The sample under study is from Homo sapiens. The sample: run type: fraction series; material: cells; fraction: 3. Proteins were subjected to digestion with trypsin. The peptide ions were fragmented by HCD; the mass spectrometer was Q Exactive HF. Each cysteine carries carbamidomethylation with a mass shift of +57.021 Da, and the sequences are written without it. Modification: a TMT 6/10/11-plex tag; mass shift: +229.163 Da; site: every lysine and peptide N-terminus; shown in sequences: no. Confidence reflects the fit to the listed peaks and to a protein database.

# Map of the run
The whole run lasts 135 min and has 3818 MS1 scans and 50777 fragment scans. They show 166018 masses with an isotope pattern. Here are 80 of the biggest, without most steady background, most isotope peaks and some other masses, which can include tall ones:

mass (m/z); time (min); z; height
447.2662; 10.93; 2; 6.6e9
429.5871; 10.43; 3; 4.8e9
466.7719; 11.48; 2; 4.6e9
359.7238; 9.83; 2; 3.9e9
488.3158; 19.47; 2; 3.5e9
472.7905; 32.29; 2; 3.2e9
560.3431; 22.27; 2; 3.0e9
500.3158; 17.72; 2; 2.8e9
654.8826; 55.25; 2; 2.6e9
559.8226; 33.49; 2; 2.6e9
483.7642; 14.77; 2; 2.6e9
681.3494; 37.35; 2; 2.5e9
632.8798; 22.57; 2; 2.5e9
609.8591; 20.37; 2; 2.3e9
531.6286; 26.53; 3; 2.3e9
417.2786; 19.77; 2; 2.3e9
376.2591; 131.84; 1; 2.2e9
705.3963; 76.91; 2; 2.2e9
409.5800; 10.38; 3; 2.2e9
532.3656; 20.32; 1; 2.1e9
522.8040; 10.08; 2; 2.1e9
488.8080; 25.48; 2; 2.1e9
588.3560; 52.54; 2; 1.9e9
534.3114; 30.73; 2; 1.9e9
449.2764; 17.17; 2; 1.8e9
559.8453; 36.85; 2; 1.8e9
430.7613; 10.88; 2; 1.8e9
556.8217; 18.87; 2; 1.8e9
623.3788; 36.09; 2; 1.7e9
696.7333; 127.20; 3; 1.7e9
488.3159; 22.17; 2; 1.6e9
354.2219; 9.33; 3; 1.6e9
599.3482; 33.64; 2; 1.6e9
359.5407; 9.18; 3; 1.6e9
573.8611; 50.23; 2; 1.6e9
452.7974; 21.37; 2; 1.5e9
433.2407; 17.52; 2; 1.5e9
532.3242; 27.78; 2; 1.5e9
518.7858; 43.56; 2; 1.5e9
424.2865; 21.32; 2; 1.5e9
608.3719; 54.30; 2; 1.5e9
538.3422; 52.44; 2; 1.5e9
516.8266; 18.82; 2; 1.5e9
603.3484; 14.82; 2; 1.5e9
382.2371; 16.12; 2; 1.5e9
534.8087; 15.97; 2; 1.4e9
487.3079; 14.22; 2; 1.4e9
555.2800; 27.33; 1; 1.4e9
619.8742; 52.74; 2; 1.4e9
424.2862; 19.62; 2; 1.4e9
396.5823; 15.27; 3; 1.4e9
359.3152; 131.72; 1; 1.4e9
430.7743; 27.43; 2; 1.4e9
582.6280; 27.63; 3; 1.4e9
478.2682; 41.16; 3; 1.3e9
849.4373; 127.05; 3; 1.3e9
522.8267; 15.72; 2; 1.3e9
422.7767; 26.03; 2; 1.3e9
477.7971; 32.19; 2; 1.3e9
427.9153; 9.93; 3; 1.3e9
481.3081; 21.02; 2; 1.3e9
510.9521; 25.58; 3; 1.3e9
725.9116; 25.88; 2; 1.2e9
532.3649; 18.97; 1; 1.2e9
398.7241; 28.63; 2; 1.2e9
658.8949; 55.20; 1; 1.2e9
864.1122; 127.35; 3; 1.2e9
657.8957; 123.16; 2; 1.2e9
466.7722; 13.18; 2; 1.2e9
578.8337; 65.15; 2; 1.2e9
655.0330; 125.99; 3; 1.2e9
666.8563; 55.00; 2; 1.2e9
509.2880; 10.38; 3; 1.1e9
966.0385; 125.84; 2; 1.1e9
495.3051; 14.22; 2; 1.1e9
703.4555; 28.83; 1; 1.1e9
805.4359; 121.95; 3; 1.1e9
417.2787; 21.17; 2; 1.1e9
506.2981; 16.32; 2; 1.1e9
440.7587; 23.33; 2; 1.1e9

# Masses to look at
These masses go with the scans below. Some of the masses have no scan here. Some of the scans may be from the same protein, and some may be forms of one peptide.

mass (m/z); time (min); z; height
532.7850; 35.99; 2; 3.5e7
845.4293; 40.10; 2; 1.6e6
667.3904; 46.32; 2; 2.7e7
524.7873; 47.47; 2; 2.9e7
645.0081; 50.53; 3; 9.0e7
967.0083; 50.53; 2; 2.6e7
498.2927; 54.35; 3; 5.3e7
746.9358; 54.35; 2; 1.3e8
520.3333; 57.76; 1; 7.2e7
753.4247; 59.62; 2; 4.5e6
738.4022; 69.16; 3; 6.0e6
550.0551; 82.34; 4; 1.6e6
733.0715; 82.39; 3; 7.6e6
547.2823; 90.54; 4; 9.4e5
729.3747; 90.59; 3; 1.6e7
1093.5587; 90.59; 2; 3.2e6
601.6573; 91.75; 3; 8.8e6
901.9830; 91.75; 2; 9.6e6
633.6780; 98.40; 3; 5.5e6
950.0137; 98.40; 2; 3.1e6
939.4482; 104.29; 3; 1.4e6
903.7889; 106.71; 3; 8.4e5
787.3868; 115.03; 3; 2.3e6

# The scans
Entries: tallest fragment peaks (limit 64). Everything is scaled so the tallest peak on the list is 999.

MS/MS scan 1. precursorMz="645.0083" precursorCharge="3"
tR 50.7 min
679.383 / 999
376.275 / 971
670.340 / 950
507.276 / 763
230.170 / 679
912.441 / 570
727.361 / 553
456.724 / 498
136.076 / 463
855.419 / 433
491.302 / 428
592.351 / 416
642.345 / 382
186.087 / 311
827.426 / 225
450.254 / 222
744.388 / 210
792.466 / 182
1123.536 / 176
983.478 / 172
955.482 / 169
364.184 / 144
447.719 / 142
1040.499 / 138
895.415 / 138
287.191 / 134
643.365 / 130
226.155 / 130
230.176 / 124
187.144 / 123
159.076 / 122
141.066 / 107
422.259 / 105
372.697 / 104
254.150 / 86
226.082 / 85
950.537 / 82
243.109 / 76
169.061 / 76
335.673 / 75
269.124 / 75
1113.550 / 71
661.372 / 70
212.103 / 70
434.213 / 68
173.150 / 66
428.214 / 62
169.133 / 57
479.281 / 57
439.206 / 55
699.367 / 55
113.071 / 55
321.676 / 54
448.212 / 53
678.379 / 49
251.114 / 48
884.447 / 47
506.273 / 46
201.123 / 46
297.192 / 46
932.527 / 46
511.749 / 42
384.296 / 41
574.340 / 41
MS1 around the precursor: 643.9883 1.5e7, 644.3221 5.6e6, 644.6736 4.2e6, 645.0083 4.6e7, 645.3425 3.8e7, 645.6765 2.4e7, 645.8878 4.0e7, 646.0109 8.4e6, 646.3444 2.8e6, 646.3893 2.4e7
Fragment matches:
- 376.275: y1 +K
- 491.302: y2 +D
- 592.351: y3 +T
- 679.383: y4 +S
- 792.466: y5 +L
- 950.537: y7 +GT
- 287.191: b1 +G
- 450.254: b2 +Y
- 507.276: b3 +G
- 670.340: b4 +Y
- 727.361: b5 +G
- 855.419: b6 +Q
- 912.441: b7 +G
- 983.478: b8 +A
- 1040.499: b9 +G
- 574.340: y3-H2O
- 661.372: y4-H2O
- 932.527: y7-H2O
- 895.415: b7-NH3
- 1123.536: b10-H2O
- 422.259: a2
- 479.281: a3
- 642.345: a4
- 699.367: a5
- 827.426: a6
- 884.447: a7
- 955.482: a8
- 141.066: GT-H2O internal
- 159.076: GT internal
- 186.087: GQ internal
- 201.123: LS internal
- 243.109: GQG internal
- 136.076: Y immonium
- 230.170: tag ion
First choice: GYGYGQGAGTLSTDK (99%)
Protein: Cysteine and glycine-rich protein 1 (CSRP1, P21291)

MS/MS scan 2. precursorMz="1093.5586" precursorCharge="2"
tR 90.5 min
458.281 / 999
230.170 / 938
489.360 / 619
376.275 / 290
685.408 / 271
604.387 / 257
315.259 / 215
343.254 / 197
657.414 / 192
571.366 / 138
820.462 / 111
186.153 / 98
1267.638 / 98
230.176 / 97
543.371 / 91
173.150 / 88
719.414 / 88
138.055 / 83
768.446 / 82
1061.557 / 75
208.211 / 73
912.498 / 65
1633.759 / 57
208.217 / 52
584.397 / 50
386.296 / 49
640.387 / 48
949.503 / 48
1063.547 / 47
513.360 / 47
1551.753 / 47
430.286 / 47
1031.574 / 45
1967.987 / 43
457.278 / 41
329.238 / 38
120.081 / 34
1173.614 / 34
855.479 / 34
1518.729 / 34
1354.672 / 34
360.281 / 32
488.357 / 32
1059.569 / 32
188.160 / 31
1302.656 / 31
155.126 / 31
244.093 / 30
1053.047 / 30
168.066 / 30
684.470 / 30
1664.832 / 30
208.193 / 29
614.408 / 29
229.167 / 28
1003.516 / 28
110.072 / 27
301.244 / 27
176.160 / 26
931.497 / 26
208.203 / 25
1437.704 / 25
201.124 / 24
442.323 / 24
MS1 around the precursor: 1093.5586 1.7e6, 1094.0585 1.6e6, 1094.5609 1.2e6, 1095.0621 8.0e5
Fragment matches:
- 376.275: y1 +K
- 489.360: y2 +L
- 604.387: y3 +D
- 719.414: y4 +D
- 820.462: y5 +T
- 949.503: y6 +E
- 1063.547: y7 +N
- 1267.638: y9 +GF
- 1354.672: y10 +S
- 343.254: b1 +I
- 458.281: b2 +D
- 571.366: b3 +I
- 685.408: b4 +N
- 931.497: y6-H2O
- 1437.704: y11-CH4SO
- 1551.753: y12-CH4SO
- 1664.832: y13-CH4SO
- 768.446: b5-CH4SO
- 855.479: b6-CH4SO
- 912.498: b7-CH4SO
- 1059.569: b8-CH4SO
- 1173.614: b9-CH4SO
- 1302.656: b10-CH4SO
- 1518.729: b12-CH4SO
- 1633.759: b13-CH4SO
- 315.259: a1
- 430.286: a2
- 543.371: a3
- 657.414: a4
- 1061.557: prec-CH4SO++
- 244.093: NE internal
- 120.081: F immonium
- 230.170: tag ion
First choice: IDINM(ox)SGFNETDDLK (99%)
Protein: Plastin-3 (PLS3, P13797)

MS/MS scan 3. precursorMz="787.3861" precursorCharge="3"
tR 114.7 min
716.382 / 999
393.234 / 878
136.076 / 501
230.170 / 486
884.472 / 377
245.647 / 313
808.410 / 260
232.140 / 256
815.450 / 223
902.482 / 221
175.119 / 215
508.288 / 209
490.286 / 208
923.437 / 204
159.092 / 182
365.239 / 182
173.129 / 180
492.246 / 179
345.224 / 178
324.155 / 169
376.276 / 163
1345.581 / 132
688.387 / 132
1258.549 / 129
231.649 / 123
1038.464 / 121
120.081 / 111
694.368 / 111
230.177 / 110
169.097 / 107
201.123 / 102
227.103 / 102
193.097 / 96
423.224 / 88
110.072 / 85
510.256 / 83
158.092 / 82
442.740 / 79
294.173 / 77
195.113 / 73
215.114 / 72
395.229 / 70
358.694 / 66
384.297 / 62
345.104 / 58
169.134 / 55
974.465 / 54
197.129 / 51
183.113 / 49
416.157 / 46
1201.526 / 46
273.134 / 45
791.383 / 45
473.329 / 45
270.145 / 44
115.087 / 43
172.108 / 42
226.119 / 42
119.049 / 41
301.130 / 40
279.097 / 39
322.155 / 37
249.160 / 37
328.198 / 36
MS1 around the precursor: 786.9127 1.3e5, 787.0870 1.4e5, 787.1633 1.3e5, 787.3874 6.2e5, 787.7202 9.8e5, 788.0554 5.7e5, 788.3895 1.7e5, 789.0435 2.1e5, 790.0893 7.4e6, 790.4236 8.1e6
Fragment matches:
- 175.119: y1 +R
- 232.140: y2 +G
- 345.224: y3 +L
- 508.288: y4 +Y
- 694.368: y5 +W
- 808.410: y6 +N
- 923.437: y7 +D
- 1038.464: y8 +D
- 1201.526: y9 +Y
- 1258.549: y10 +G
- 1345.581: y11 +S
- 393.234: b1 +Y
- 490.286: b2 +P
- 716.382: b4 +PE
- 815.450: b5 +V
- 902.482: b6 +S
- 158.092: y1-NH3
- 215.114: y2-NH3
- 328.198: y3-NH3
- 791.383: y6-NH3
- 884.472: b6-H2O
- 365.239: a1
- 688.387: a4
- 173.129: SI-CO internal
- 183.113: SI-H2O internal
- 195.113: PP internal
- 201.123: SI internal
- 227.103: PE internal
- 273.134: NW-CO internal
- 279.097: YD internal
- 301.130: NW internal
- 324.155: PPE internal
- 345.104: DDN internal
- 416.157: DNW internal
- 423.224: PPEV internal
- 510.256: PPEVS internal
- 136.076: Y immonium
- 159.092: W immonium
- 230.170: tag ion
First choice: YPPEVSISGYDDNWYLGR (99%)
Protein: Nectin-2 (NECTIN2, Q92692)

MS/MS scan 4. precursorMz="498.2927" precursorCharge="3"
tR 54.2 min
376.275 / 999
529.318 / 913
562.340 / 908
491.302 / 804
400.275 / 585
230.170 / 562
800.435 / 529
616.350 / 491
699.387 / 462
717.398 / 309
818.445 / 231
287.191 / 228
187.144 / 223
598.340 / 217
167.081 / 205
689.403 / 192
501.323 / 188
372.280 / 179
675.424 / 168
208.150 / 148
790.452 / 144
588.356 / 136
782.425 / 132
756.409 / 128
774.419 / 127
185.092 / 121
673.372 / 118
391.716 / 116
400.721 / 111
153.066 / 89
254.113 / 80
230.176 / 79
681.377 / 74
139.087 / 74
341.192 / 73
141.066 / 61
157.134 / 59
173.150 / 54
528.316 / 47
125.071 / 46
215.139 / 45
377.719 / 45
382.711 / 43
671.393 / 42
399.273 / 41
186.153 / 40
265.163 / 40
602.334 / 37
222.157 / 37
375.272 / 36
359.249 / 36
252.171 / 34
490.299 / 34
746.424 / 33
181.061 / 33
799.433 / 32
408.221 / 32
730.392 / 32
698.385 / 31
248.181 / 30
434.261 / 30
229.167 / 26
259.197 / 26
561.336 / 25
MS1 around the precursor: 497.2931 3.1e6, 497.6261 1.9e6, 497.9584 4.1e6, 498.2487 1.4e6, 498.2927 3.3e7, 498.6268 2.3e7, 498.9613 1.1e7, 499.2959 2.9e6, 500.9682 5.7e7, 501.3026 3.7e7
Fragment matches:
- 376.275: y1 +K
- 491.302: y2 +D
- 562.340: y3 +A
- 675.424: y4 +L
- 287.191: b1 +G
- 400.275: b2 +L
- 529.318: b3 +E
- 616.350: b4 +S
- 717.398: b5 +T
- 818.445: b6 +T
- 359.249: y1-NH3
- 598.340: b4-H2O
- 699.387: b5-H2O
- 800.435: b6-H2O
- 259.197: a1
- 372.280: a2
- 501.323: a3
- 588.356: a4
- 689.403: a5
- 790.452: a6
- 187.144: TL-CO internal
- 215.139: TL internal
- 230.170: tag ion
First choice: GLESTTLADK (99%)
Protein: Cysteine and glycine-rich protein 1 (CSRP1, P21291)

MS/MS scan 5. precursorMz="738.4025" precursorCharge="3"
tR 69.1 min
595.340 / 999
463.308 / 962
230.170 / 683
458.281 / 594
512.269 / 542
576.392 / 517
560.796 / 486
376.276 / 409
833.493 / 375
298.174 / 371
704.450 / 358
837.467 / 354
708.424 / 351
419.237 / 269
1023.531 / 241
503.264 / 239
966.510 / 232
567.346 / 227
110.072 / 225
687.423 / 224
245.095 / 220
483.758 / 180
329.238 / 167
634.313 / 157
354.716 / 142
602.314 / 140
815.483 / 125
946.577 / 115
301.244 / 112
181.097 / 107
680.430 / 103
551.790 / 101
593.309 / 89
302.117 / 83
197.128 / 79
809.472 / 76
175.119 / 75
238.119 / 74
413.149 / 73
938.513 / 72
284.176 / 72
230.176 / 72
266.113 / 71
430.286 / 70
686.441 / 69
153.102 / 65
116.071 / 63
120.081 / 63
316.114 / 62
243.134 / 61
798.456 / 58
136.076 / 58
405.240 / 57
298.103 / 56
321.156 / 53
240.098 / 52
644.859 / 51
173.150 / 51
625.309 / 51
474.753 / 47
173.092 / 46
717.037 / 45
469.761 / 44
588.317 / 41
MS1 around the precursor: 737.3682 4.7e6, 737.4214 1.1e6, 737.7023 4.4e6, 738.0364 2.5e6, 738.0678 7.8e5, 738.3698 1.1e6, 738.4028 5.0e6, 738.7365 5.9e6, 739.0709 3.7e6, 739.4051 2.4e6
Fragment matches:
- 376.276: y1 +K
- 463.308: y2 +S
- 576.392: y3 +L
- 704.450: y4 +Q
- 833.493: y5 +E
- 946.577: y6 +I
- 329.238: b1 +V
- 458.281: b2 +E
- 595.340: b3 +H
- 298.174: b3++
- 708.424: b4 +L
- 354.716: b4++
- 837.467: b5 +E
- 419.237: b5++
- 966.510: b6 +E
- 483.758: b6++
- 1023.531: b7 +G
- 512.269: b7++
- 560.796: b8++ +P
- 634.313: b9++ +M(ox)
- 686.441: y4-H2O
- 687.423: y4-NH3
- 815.483: y5-H2O
- 474.753: b6-H2O++
- 503.264: b7-H2O++
- 551.790: b8-H2O++
- 625.309: b9-H2O++
- 301.244: a1
- 430.286: a2
- 567.346: a3
- 680.430: a4
- 809.472: a5
- 938.513: a6
- 243.134: LE internal
- 245.095: PM(ox) internal
- 298.103: EEG-H2O internal
- 302.117: GPM(ox) internal
- 316.114: EEG internal
- 110.072: H immonium
- 230.170: tag ion
First choice: VEHLEEGPM(ox)IEQLSK (99%)
Protein: Large ribosomal subunit protein mL42 (MRPL42, Q9Y6G3)

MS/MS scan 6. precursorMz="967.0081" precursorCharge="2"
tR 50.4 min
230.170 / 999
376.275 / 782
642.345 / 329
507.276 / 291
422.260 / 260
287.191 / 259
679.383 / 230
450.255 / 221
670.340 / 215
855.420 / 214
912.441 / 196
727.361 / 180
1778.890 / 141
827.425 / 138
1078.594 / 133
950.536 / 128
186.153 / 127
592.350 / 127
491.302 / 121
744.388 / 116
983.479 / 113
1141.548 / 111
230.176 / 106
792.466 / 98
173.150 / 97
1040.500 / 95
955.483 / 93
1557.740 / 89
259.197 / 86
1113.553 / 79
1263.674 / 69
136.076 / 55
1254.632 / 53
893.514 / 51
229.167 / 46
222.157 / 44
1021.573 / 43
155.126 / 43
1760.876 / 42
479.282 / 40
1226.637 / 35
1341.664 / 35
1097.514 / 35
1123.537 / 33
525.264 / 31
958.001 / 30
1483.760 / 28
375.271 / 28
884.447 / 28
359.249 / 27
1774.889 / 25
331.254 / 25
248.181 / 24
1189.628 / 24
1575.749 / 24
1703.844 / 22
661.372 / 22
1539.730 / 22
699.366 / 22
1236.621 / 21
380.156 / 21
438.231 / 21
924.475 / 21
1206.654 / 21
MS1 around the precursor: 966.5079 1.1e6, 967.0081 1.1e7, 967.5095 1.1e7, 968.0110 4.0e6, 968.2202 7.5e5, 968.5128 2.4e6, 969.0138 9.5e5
The same neutral mass as scan 1, at another charge and at about the same time. Shared peaks include that scan's b8, b9, y1, y2, y3, y4, y5 and y7.
Fragment matches:
- 376.275: y1 +K
- 491.302: y2 +D
- 592.350: y3 +T
- 679.383: y4 +S
- 792.466: y5 +L
- 893.514: y6 +T
- 950.536: y7 +G
- 1021.573: y8 +A
- 1078.594: y9 +G
- 1206.654: y10 +Q
- 1263.674: y11 +G
- 1483.760: y13 +GY
- 287.191: b1 +G
- 450.255: b2 +Y
- 507.276: b3 +G
- 670.340: b4 +Y
- 727.361: b5 +G
- 855.420: b6 +Q
- 912.441: b7 +G
- 983.479: b8 +A
- 1040.500: b9 +G
- 1141.548: b10 +T
- 1254.632: b11 +L
- 1341.664: b12 +S
- 1557.740: b14 +TD
- 359.249: y1-NH3
- 661.372: y4-H2O
- 1189.628: y10-NH3
- 1123.537: b10-H2O
- 1236.621: b11-H2O
- 1539.730: b14-H2O
- 259.197: a1
- 422.260: a2
- 479.282: a3
- 642.345: a4
- 699.366: a5
- 827.425: a6
- 884.447: a7
- 955.483: a8
- 1113.553: a10
- 1226.637: a11
- 958.001: prec-H2O++
- 136.076: Y immonium
- 230.170: tag ion
First choice: GYGYGQGAGTLSTDK (99%)
Protein: Cysteine and glycine-rich protein 1 (CSRP1, P21291)

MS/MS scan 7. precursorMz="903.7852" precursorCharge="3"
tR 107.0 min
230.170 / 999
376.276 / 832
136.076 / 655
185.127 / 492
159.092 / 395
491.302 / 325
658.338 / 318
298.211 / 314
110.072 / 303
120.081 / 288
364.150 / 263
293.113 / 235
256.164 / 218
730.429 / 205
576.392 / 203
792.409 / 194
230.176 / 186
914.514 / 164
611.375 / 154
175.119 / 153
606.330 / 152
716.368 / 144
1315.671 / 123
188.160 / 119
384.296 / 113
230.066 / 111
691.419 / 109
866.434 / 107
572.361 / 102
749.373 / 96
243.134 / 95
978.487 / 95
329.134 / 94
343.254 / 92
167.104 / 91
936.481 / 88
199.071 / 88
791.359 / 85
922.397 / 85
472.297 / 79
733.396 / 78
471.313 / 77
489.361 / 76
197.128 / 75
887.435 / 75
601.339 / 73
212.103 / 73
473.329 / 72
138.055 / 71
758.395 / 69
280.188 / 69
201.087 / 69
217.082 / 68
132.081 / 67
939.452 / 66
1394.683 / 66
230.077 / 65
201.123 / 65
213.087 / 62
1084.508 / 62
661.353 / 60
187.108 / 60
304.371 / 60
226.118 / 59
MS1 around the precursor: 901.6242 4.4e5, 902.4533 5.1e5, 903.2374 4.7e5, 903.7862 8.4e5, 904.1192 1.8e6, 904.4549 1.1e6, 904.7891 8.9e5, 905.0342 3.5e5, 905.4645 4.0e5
Fragment matches:
- 376.276: y1 +K
- 491.302: y2 +D
- 606.330: y3 +D
- 792.409: y4 +W
- 978.487: y5 +W
- 1394.683: y9
- 343.254: b1 +L
- 472.297: b2 +E
- 601.339: b3 +E
- 716.368: b4 +D
- 1315.671: b9
- 658.338: b9++
- 758.395: b11++ +LS
- 866.434: b13++ +SE
- 159.092: W immonium
- 230.170: tag ion
First choice: LEEDRQSLDLSSEWWDDK (99%)
Protein: Breast cancer metastasis-suppressor 1 (BRMS1, Q9HCU9)

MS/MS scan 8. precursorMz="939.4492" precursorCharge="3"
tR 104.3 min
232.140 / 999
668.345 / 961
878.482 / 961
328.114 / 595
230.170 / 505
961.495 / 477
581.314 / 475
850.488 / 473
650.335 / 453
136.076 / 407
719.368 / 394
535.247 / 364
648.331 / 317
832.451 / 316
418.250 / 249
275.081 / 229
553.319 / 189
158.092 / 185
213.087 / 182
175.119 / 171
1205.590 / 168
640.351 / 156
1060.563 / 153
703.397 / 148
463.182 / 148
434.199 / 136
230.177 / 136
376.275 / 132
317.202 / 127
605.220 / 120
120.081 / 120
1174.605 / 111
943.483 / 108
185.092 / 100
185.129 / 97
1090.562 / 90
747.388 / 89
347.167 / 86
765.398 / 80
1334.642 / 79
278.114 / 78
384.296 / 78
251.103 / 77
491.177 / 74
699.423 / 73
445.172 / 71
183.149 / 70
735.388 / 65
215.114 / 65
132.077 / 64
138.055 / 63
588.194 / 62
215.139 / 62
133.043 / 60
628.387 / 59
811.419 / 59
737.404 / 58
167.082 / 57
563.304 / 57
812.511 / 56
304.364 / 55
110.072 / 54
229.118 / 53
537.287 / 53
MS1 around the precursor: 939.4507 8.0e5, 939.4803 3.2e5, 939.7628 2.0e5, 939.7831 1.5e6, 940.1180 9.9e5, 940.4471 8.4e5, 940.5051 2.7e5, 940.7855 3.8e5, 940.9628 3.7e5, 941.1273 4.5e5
Fragment matches:
- 175.119: y1 +R
- 232.140: y2 +G
- 347.167: y3 +D
- 434.199: y4 +S
- 535.247: y5 +T
- 648.331: y6 +L
- 719.368: y7 +A
- 832.451: y8 +L
- 961.495: y9 +E
- 1060.563: y10 +V
- 1174.605: y11 +N
- 1334.642: y12 +C
- 317.202: b1 +S
- 418.250: b2 +T
- 581.314: b3 +Y
- 668.345: b4 +S
- 765.398: b5 +P
- 878.482: b6 +L
- 1090.562: b8 +PD
- 1205.590: b9 +D
- 158.092: y1-NH3
- 215.114: y2-NH3
- 943.483: y9-H2O
- 563.304: b3-H2O
- 650.335: b4-H2O
- 747.388: b5-H2O
- 553.319: a3
- 640.351: a4
- 737.404: a5
- 850.488: a6
- 167.082: SP-H2O internal
- 185.092: SP internal
- 185.129: LA internal
- 213.087: PD internal
- 215.139: LT internal
- 229.118: VE internal
- 251.103: YS internal
- 275.081: NC internal
- 278.114: YN internal
- 328.114: PDD internal
- 491.177: PDDY internal
- 605.220: PDDYN internal
- 133.043: C(cam) immonium
- 136.076: Y immonium
- 230.170: tag ion
First choice: STYSPLPDDYNCNVELALTSDGR (99%)
Protein: Large ribosomal subunit protein mL42 (MRPL42, Q9Y6G3)

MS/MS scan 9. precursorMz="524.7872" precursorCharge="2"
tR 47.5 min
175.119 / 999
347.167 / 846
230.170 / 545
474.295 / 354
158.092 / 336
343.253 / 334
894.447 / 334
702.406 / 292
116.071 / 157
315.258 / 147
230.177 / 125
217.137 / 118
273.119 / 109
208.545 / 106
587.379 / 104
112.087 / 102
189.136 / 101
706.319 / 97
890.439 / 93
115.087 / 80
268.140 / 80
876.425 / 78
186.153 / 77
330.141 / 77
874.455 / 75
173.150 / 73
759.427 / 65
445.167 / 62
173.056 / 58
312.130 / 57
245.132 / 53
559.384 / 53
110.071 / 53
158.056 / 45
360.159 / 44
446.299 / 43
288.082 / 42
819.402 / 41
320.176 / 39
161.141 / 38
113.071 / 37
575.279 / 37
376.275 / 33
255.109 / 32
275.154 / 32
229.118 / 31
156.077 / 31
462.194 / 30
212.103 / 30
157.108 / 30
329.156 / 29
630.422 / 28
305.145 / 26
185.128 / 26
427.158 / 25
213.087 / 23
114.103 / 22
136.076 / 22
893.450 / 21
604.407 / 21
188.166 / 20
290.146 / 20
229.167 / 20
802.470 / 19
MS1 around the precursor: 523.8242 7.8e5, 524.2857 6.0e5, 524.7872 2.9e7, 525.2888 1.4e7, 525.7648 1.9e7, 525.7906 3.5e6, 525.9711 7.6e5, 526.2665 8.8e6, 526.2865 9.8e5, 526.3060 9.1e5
Fragment matches:
- 175.119: y1 +R
- 290.146: y2 +D
- 347.167: y3 +G
- 462.194: y4 +D
- 575.279: y5 +L
- 706.319: y6 +M
- 343.253: b1 +L
- 474.295: b2 +M
- 587.379: b3 +L
- 702.406: b4 +D
- 759.427: b5 +G
- 874.455: b6 +D
- 157.108: y1-H2O
- 158.092: y1-NH3
- 273.119: y2-NH3
- 329.156: y3-H2O
- 330.141: y3-NH3
- 445.167: y4-NH3
- 315.258: a1
- 446.299: a2
- 559.384: a3
- 173.056: DG internal
- 217.137: ML-CO internal
- 229.118: LD internal
- 245.132: ML internal
- 288.082: DGD internal
- 360.159: MLD internal
- 112.087: R-NH3 immonium
- 230.170: tag ion
First choice: LMLDGDR (99%)
Protein: Plastin-3 (PLS3, P13797)

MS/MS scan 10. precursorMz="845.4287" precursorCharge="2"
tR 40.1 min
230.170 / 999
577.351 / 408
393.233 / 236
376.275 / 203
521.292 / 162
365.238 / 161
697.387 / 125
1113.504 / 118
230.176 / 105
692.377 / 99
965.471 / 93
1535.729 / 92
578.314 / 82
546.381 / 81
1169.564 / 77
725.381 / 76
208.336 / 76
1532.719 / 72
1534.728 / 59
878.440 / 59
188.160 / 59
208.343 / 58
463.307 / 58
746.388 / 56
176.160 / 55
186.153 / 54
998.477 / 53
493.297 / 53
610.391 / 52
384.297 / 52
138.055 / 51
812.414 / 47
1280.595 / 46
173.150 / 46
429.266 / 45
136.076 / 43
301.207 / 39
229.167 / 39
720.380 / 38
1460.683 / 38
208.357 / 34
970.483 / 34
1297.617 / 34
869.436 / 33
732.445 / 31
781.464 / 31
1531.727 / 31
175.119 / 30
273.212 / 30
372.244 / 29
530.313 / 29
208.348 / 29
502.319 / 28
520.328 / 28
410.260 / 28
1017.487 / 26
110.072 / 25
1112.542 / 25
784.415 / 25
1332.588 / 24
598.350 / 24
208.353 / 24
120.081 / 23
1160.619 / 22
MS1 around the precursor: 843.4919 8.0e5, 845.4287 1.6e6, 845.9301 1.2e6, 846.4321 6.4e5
Fragment matches:
- 376.275: y1 +K
- 463.307: y2 +S
- 520.328: y3 +G
- 577.351: y4 +G
- 692.377: y5 +D
- 878.440: y7 +GE
- 965.471: y8 +S
- 1112.542: y9 +F
- 1169.564: y10 +G
- 1297.617: y11 +Q
- 393.233: b1 +Y
- 521.292: b2 +Q
- 578.314: b3 +G
- 725.381: b4 +F
- 812.414: b5 +S
- 869.436: b6 +G
- 998.477: b7 +E
- 1113.504: b8 +D
- 502.319: y3-H2O
- 1280.595: y11-NH3
- 365.238: a1
- 493.297: a2
- 697.387: a4
- 784.415: a5
- 970.483: a7
- 120.081: F immonium
- 136.076: Y immonium
- 230.170: tag ion
First choice: YQGFSGEDGGSK (99%)
Protein: Mitochondrial ribosome-associated GTPase 2 (MTG2, Q9H4K7)

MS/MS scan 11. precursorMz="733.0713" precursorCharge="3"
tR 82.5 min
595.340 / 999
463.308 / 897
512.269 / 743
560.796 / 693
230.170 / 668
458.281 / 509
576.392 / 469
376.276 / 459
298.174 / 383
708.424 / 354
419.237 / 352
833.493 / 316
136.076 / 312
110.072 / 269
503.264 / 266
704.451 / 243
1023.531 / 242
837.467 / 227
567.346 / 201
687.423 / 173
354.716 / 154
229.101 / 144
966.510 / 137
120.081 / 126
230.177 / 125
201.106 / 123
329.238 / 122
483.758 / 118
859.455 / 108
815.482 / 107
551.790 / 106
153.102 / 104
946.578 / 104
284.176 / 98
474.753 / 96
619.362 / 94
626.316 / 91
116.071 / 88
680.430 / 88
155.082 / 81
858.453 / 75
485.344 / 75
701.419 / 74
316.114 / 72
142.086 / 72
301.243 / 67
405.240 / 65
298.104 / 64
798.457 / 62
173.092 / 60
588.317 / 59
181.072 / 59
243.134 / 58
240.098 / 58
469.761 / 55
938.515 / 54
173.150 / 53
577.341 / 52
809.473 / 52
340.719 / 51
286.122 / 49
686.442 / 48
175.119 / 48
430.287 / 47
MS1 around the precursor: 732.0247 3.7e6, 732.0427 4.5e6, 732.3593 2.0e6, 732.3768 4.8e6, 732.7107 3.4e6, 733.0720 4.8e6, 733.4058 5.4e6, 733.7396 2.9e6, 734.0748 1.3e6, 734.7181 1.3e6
Against scan 5, the neutral mass is about 15.99 Da lighter. Shared peaks include scan 5's b7++, b8++, y1, y2, y3, y4, y5 and y6. Moved by the same mass, divided by the ion's charge: scan 5's b9++ to 626.316.
Fragment matches:
- 376.276: y1 +K
- 463.308: y2 +S
- 576.392: y3 +L
- 704.451: y4 +Q
- 833.493: y5 +E
- 946.578: y6 +I
- 329.238: b1 +V
- 458.281: b2 +E
- 595.340: b3 +H
- 298.174: b3++
- 708.424: b4 +L
- 354.716: b4++
- 837.467: b5 +E
- 419.237: b5++
- 966.510: b6 +E
- 483.758: b6++
- 1023.531: b7 +G
- 512.269: b7++
- 560.796: b8++ +P
- 626.316: b9++ +M
- 686.442: y4-H2O
- 687.423: y4-NH3
- 815.482: y5-H2O
- 474.753: b6-H2O++
- 503.264: b7-H2O++
- 551.790: b8-H2O++
- 301.243: a1
- 430.287: a2
- 567.346: a3
- 680.430: a4
- 809.473: a5
- 938.515: a6
- 155.082: GP internal
- 201.106: PM-CO internal
- 229.101: PM internal
- 243.134: LE internal
- 286.122: GPM internal
- 298.104: EEG-H2O internal
- 316.114: EEG internal
- 110.072: H immonium
- 230.170: tag ion
First choice: VEHLEEGPMIEQLSK (99%)
Protein: Large ribosomal subunit protein mL42 (MRPL42, Q9Y6G3)

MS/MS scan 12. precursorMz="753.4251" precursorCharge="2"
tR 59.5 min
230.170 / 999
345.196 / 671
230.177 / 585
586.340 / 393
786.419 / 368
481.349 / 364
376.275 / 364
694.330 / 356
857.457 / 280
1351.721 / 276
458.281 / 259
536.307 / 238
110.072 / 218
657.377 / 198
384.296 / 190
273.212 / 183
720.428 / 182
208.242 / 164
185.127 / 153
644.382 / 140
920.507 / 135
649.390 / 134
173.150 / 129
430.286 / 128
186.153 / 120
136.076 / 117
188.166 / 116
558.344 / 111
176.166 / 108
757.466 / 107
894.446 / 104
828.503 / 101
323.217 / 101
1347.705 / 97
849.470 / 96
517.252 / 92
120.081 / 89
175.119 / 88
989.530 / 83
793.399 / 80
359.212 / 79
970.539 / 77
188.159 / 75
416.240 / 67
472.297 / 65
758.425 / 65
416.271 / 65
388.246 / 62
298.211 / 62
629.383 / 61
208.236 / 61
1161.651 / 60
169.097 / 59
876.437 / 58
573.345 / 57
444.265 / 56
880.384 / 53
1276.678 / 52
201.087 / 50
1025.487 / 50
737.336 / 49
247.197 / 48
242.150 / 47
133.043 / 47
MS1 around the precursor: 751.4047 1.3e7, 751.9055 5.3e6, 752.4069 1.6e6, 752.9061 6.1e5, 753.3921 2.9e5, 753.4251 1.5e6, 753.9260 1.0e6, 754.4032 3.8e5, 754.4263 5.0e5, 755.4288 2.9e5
Fragment matches:
- 376.275: y1 +K
- 536.307: y2 +C
- 649.390: y3 +L
- 720.428: y4 +A
- 849.470: y5 +E
- 920.507: y6 +A
- 1161.651: y8 +LQ
- 345.196: b1 +D
- 458.281: b2 +L
- 586.340: b3 +Q
- 657.377: b4 +A
- 786.419: b5 +E
- 857.457: b6 +A
- 970.539: b7 +L
- 430.286: a2
- 558.344: a3
- 629.383: a4
- 758.425: a5
- 133.043: C(cam) immonium
- 230.170: tag ion
First choice: DLQAEALCK (99%)
Protein: BAG family molecular chaperone regulator 1 (BAG1, Q99933)

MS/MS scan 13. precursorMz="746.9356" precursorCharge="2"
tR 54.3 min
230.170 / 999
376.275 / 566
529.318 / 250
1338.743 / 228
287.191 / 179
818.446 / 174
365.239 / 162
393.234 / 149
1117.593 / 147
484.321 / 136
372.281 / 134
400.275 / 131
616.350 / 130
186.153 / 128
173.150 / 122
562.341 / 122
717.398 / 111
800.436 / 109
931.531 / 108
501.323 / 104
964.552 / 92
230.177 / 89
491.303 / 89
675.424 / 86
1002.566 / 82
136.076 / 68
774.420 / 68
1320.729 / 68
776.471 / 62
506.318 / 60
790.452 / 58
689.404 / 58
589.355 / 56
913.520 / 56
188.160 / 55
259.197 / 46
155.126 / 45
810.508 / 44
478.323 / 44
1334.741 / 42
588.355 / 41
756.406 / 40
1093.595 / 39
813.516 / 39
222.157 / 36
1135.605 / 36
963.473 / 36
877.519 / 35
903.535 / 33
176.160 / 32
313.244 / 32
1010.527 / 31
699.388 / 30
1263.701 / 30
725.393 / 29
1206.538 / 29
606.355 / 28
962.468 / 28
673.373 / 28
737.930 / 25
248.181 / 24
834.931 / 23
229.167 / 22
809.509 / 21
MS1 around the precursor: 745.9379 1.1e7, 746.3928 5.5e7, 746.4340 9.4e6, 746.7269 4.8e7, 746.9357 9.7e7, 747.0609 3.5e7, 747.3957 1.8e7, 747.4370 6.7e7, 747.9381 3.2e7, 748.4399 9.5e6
The same neutral mass as scan 4, in a different charge state and at about the same time. Recurring here: scan 4's b3, b4, b5, b6, y1, y2, y3 and y4.
Fragment matches:
- 376.275: y1 +K
- 491.303: y2 +D
- 562.341: y3 +A
- 675.424: y4 +L
- 776.471: y5 +T
- 877.519: y6 +T
- 964.552: y7 +S
- 1093.595: y8 +E
- 287.191: b1 +G
- 400.275: b2 +L
- 529.318: b3 +E
- 616.350: b4 +S
- 717.398: b5 +T
- 818.446: b6 +T
- 931.531: b7 +L
- 1002.566: b8 +A
- 1117.593: b9 +D
- 699.388: b5-H2O
- 800.436: b6-H2O
- 913.520: b7-H2O
- 259.197: a1
- 372.281: a2
- 501.323: a3
- 588.355: a4
- 689.404: a5
- 790.452: a6
- 903.535: a7
- 737.930: prec-H2O++
- 230.170: tag ion
First choice: GLESTTLADK (99%)
Protein: Cysteine and glycine-rich protein 1 (CSRP1, P21291)

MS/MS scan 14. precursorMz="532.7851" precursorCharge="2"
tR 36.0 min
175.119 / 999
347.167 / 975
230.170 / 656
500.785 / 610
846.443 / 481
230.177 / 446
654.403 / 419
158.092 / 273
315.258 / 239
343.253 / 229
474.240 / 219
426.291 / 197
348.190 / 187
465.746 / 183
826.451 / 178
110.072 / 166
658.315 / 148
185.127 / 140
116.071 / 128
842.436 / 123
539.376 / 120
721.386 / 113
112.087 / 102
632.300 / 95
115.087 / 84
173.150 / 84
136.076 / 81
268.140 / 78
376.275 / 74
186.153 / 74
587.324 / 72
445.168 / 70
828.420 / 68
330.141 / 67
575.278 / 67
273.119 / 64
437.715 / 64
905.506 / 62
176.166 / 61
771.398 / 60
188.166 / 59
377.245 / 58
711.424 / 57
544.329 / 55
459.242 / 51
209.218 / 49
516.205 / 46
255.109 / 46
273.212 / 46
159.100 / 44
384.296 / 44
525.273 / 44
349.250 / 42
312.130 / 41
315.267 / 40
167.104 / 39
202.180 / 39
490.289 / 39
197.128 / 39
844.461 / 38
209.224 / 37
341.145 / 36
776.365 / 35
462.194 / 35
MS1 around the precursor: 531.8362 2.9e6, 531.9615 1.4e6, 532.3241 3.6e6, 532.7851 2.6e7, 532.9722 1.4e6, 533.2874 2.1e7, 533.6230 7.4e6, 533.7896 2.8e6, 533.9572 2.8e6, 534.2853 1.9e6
Against scan 9, the neutral mass is about 16.00 Da heavier. Shared peaks include that scan's b1, y1, y3, y4 and y5. Moved by the same mass: scan 9's b2 to 490.289.
Fragment matches:
- 175.119: y1 +R
- 347.167: y3 +GD
- 462.194: y4 +D
- 575.278: y5 +L
- 343.253: b1 +L
- 490.289: b2 +M(ox)
- 158.092: y1-NH3
- 273.119: y2-NH3
- 330.141: y3-NH3
- 445.168: y4-NH3
- 658.315: y6-CH4SO
- 426.291: b2-CH4SO
- 539.376: b3-CH4SO
- 654.403: b4-CH4SO
- 711.424: b5-CH4SO
- 826.451: b6-CH4SO
- 315.258: a1
- 500.785: prec-CH4SO++
- 112.087: R-NH3 immonium
- 230.170: tag ion
First choice: LM(ox)LDGDR (98%)
Protein: Plastin-3 (PLS3, P13797)

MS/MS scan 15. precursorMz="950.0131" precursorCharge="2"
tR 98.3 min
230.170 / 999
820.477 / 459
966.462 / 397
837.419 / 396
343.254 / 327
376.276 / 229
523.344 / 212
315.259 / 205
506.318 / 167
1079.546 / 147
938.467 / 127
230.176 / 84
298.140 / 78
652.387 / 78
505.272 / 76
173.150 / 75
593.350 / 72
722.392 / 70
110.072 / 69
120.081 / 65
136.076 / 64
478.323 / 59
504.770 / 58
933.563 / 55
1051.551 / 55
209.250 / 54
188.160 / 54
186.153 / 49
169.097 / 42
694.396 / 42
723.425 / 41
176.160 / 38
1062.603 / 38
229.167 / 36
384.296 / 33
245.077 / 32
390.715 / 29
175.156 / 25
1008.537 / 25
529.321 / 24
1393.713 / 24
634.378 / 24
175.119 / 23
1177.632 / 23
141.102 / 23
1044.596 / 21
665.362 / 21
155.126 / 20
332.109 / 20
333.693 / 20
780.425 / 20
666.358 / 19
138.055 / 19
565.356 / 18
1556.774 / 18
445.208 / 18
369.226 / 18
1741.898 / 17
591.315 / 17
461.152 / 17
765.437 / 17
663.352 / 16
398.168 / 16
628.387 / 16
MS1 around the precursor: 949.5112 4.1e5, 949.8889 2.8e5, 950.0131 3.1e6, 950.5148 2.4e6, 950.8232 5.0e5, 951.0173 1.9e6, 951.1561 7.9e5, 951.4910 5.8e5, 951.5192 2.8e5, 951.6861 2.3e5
Fragment matches:
- 376.276: y1 +K
- 523.344: y2 +F
- 652.387: y3 +E
- 723.425: y4 +A
- 820.477: y5 +P
- 933.563: y6 +L
- 1062.603: y7 +E
- 1177.632: y8 +D
- 1393.713: y10 +SE
- 1556.774: y11 +Y
- 343.254: b1 +L
- 506.318: b2 +Y
- 593.350: b3 +S
- 722.392: b4 +E
- 837.419: b5 +D
- 966.462: b6 +E
- 1079.546: b7 +L
- 634.378: y3-H2O
- 1044.596: y7-H2O
- 315.259: a1
- 478.323: a2
- 565.356: a3
- 694.396: a4
- 938.467: a6
- 1051.551: a7
- 141.102: PA-CO internal
- 169.097: PA internal
- 245.077: ED internal
- 298.140: PAE internal
- 332.109: SED internal
- 445.208: PAEF internal
- 461.152: SEDE internal
- 120.081: F immonium
- 136.076: Y immonium
- 230.170: tag ion
First choice: LYSEDELPAEFK (99%)
Protein: Cilia- and flagella-associated protein 20 (CFAP20, Q9Y6A4)

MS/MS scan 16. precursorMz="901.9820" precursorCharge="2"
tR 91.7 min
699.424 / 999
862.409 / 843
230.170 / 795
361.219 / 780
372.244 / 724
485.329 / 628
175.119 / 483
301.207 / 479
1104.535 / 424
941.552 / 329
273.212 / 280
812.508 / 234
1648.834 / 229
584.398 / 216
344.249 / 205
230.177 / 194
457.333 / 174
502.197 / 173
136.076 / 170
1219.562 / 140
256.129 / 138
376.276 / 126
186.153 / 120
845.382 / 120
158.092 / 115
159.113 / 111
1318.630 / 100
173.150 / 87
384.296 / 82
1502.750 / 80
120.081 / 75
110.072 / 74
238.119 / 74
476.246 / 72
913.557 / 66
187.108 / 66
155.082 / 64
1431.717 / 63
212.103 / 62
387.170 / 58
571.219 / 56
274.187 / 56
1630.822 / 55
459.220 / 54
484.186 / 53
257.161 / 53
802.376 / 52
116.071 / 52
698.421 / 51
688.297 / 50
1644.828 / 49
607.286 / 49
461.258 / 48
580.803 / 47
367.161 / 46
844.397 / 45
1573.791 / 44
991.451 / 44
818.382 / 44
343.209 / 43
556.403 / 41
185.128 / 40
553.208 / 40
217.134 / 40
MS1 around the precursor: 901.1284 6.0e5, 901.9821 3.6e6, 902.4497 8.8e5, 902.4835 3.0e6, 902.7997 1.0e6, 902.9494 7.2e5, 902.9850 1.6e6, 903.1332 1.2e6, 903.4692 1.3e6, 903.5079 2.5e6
Fragment matches:
- 175.119: y1 +R
- 274.187: y2 +V
- 361.219: y3 +S
- 476.246: y4 +D
- 607.286: y5 +M
- 862.409: y8 +PGT
- 991.451: y9 +E
- 1104.535: y10 +L
- 1219.562: y11 +D
- 1318.630: y12 +V
- 1431.717: y13 +L
- 1502.750: y14 +A
- 301.207: b1 +A
- 372.244: b2 +A
- 485.329: b3 +L
- 584.398: b4 +V
- 699.424: b5 +D
- 812.508: b6 +L
- 941.552: b7 +E
- 158.092: y1-NH3
- 257.161: y2-NH3
- 343.209: y3-H2O
- 459.220: y4-NH3
- 844.397: y8-H2O
- 845.382: y8-NH3
- 273.212: a1
- 344.249: a2
- 457.333: a3
- 556.403: a4
- 913.557: a7
- 155.082: PG internal
- 159.113: SV-CO internal
- 185.128: AL internal
- 187.108: SV internal
- 238.119: PGT-H2O internal
- 256.129: PGT internal
- 387.170: PGTM internal
- 502.197: PGTMD internal
- 230.170: tag ion
First choice: AALVDLEPGTMDSVR (99%)
Protein: Tubulin beta-6 chain (TUBB6, Q9BUF5)

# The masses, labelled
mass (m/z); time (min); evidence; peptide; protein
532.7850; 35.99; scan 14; LM(ox)LDGDR; PLS3
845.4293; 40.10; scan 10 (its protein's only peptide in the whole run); YQGFSGEDGGSK; MTG2 (rests on one peptide)
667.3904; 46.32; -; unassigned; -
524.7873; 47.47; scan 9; LMLDGDR; PLS3
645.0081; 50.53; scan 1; GYGYGQGAGTLSTDK; CSRP1
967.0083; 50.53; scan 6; GYGYGQGAGTLSTDK; CSRP1
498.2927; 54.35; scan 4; GLESTTLADK; CSRP1
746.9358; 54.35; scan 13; GLESTTLADK; CSRP1
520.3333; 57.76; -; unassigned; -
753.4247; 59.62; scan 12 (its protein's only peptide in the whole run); DLQAEALCK; BAG1 (rests on one peptide)
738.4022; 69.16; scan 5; VEHLEEGPM(ox)IEQLSK; MRPL42
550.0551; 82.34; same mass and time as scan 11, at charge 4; VEHLEEGPMIEQLSK; MRPL42
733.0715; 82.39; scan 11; VEHLEEGPMIEQLSK; MRPL42
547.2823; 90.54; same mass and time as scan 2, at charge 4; IDINM(ox)SGFNETDDLK; PLS3
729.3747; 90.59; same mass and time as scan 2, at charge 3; IDINM(ox)SGFNETDDLK; PLS3
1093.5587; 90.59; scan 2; IDINM(ox)SGFNETDDLK; PLS3
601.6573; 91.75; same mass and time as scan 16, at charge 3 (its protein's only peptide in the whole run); AALVDLEPGTMDSVR; TUBB6 (rests on one peptide)
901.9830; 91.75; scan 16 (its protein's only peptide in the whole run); AALVDLEPGTMDSVR; TUBB6 (rests on one peptide)
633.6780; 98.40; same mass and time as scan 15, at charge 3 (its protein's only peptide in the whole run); LYSEDELPAEFK; CFAP20 (rests on one peptide)
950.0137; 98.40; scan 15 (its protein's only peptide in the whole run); LYSEDELPAEFK; CFAP20 (rests on one peptide)
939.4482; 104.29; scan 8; STYSPLPDDYNCNVELALTSDGR; MRPL42
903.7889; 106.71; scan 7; LEEDRQSLDLSSEWWDDK; BRMS1
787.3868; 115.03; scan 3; YPPEVSISGYDDNWYLGR; NECTIN2

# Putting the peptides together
- Scans 1, 4, 6 and 13: 2 peptides of Cysteine and glycine-rich protein 1 (CSRP1, P21291). These scans cover residues 70-84 and 152-161 of its 193 residues.
- Scans 2, 9 and 14: 2 peptides of Plastin-3 (PLS3, P13797). These scans cover residues 60-66 and 321-335 of its 630 residues.
- Scans 5, 8 and 11: 2 peptides of Large ribosomal subunit protein mL42 (MRPL42, Q9Y6G3). These scans cover residues 34-56 and 100-114 of its 142 residues.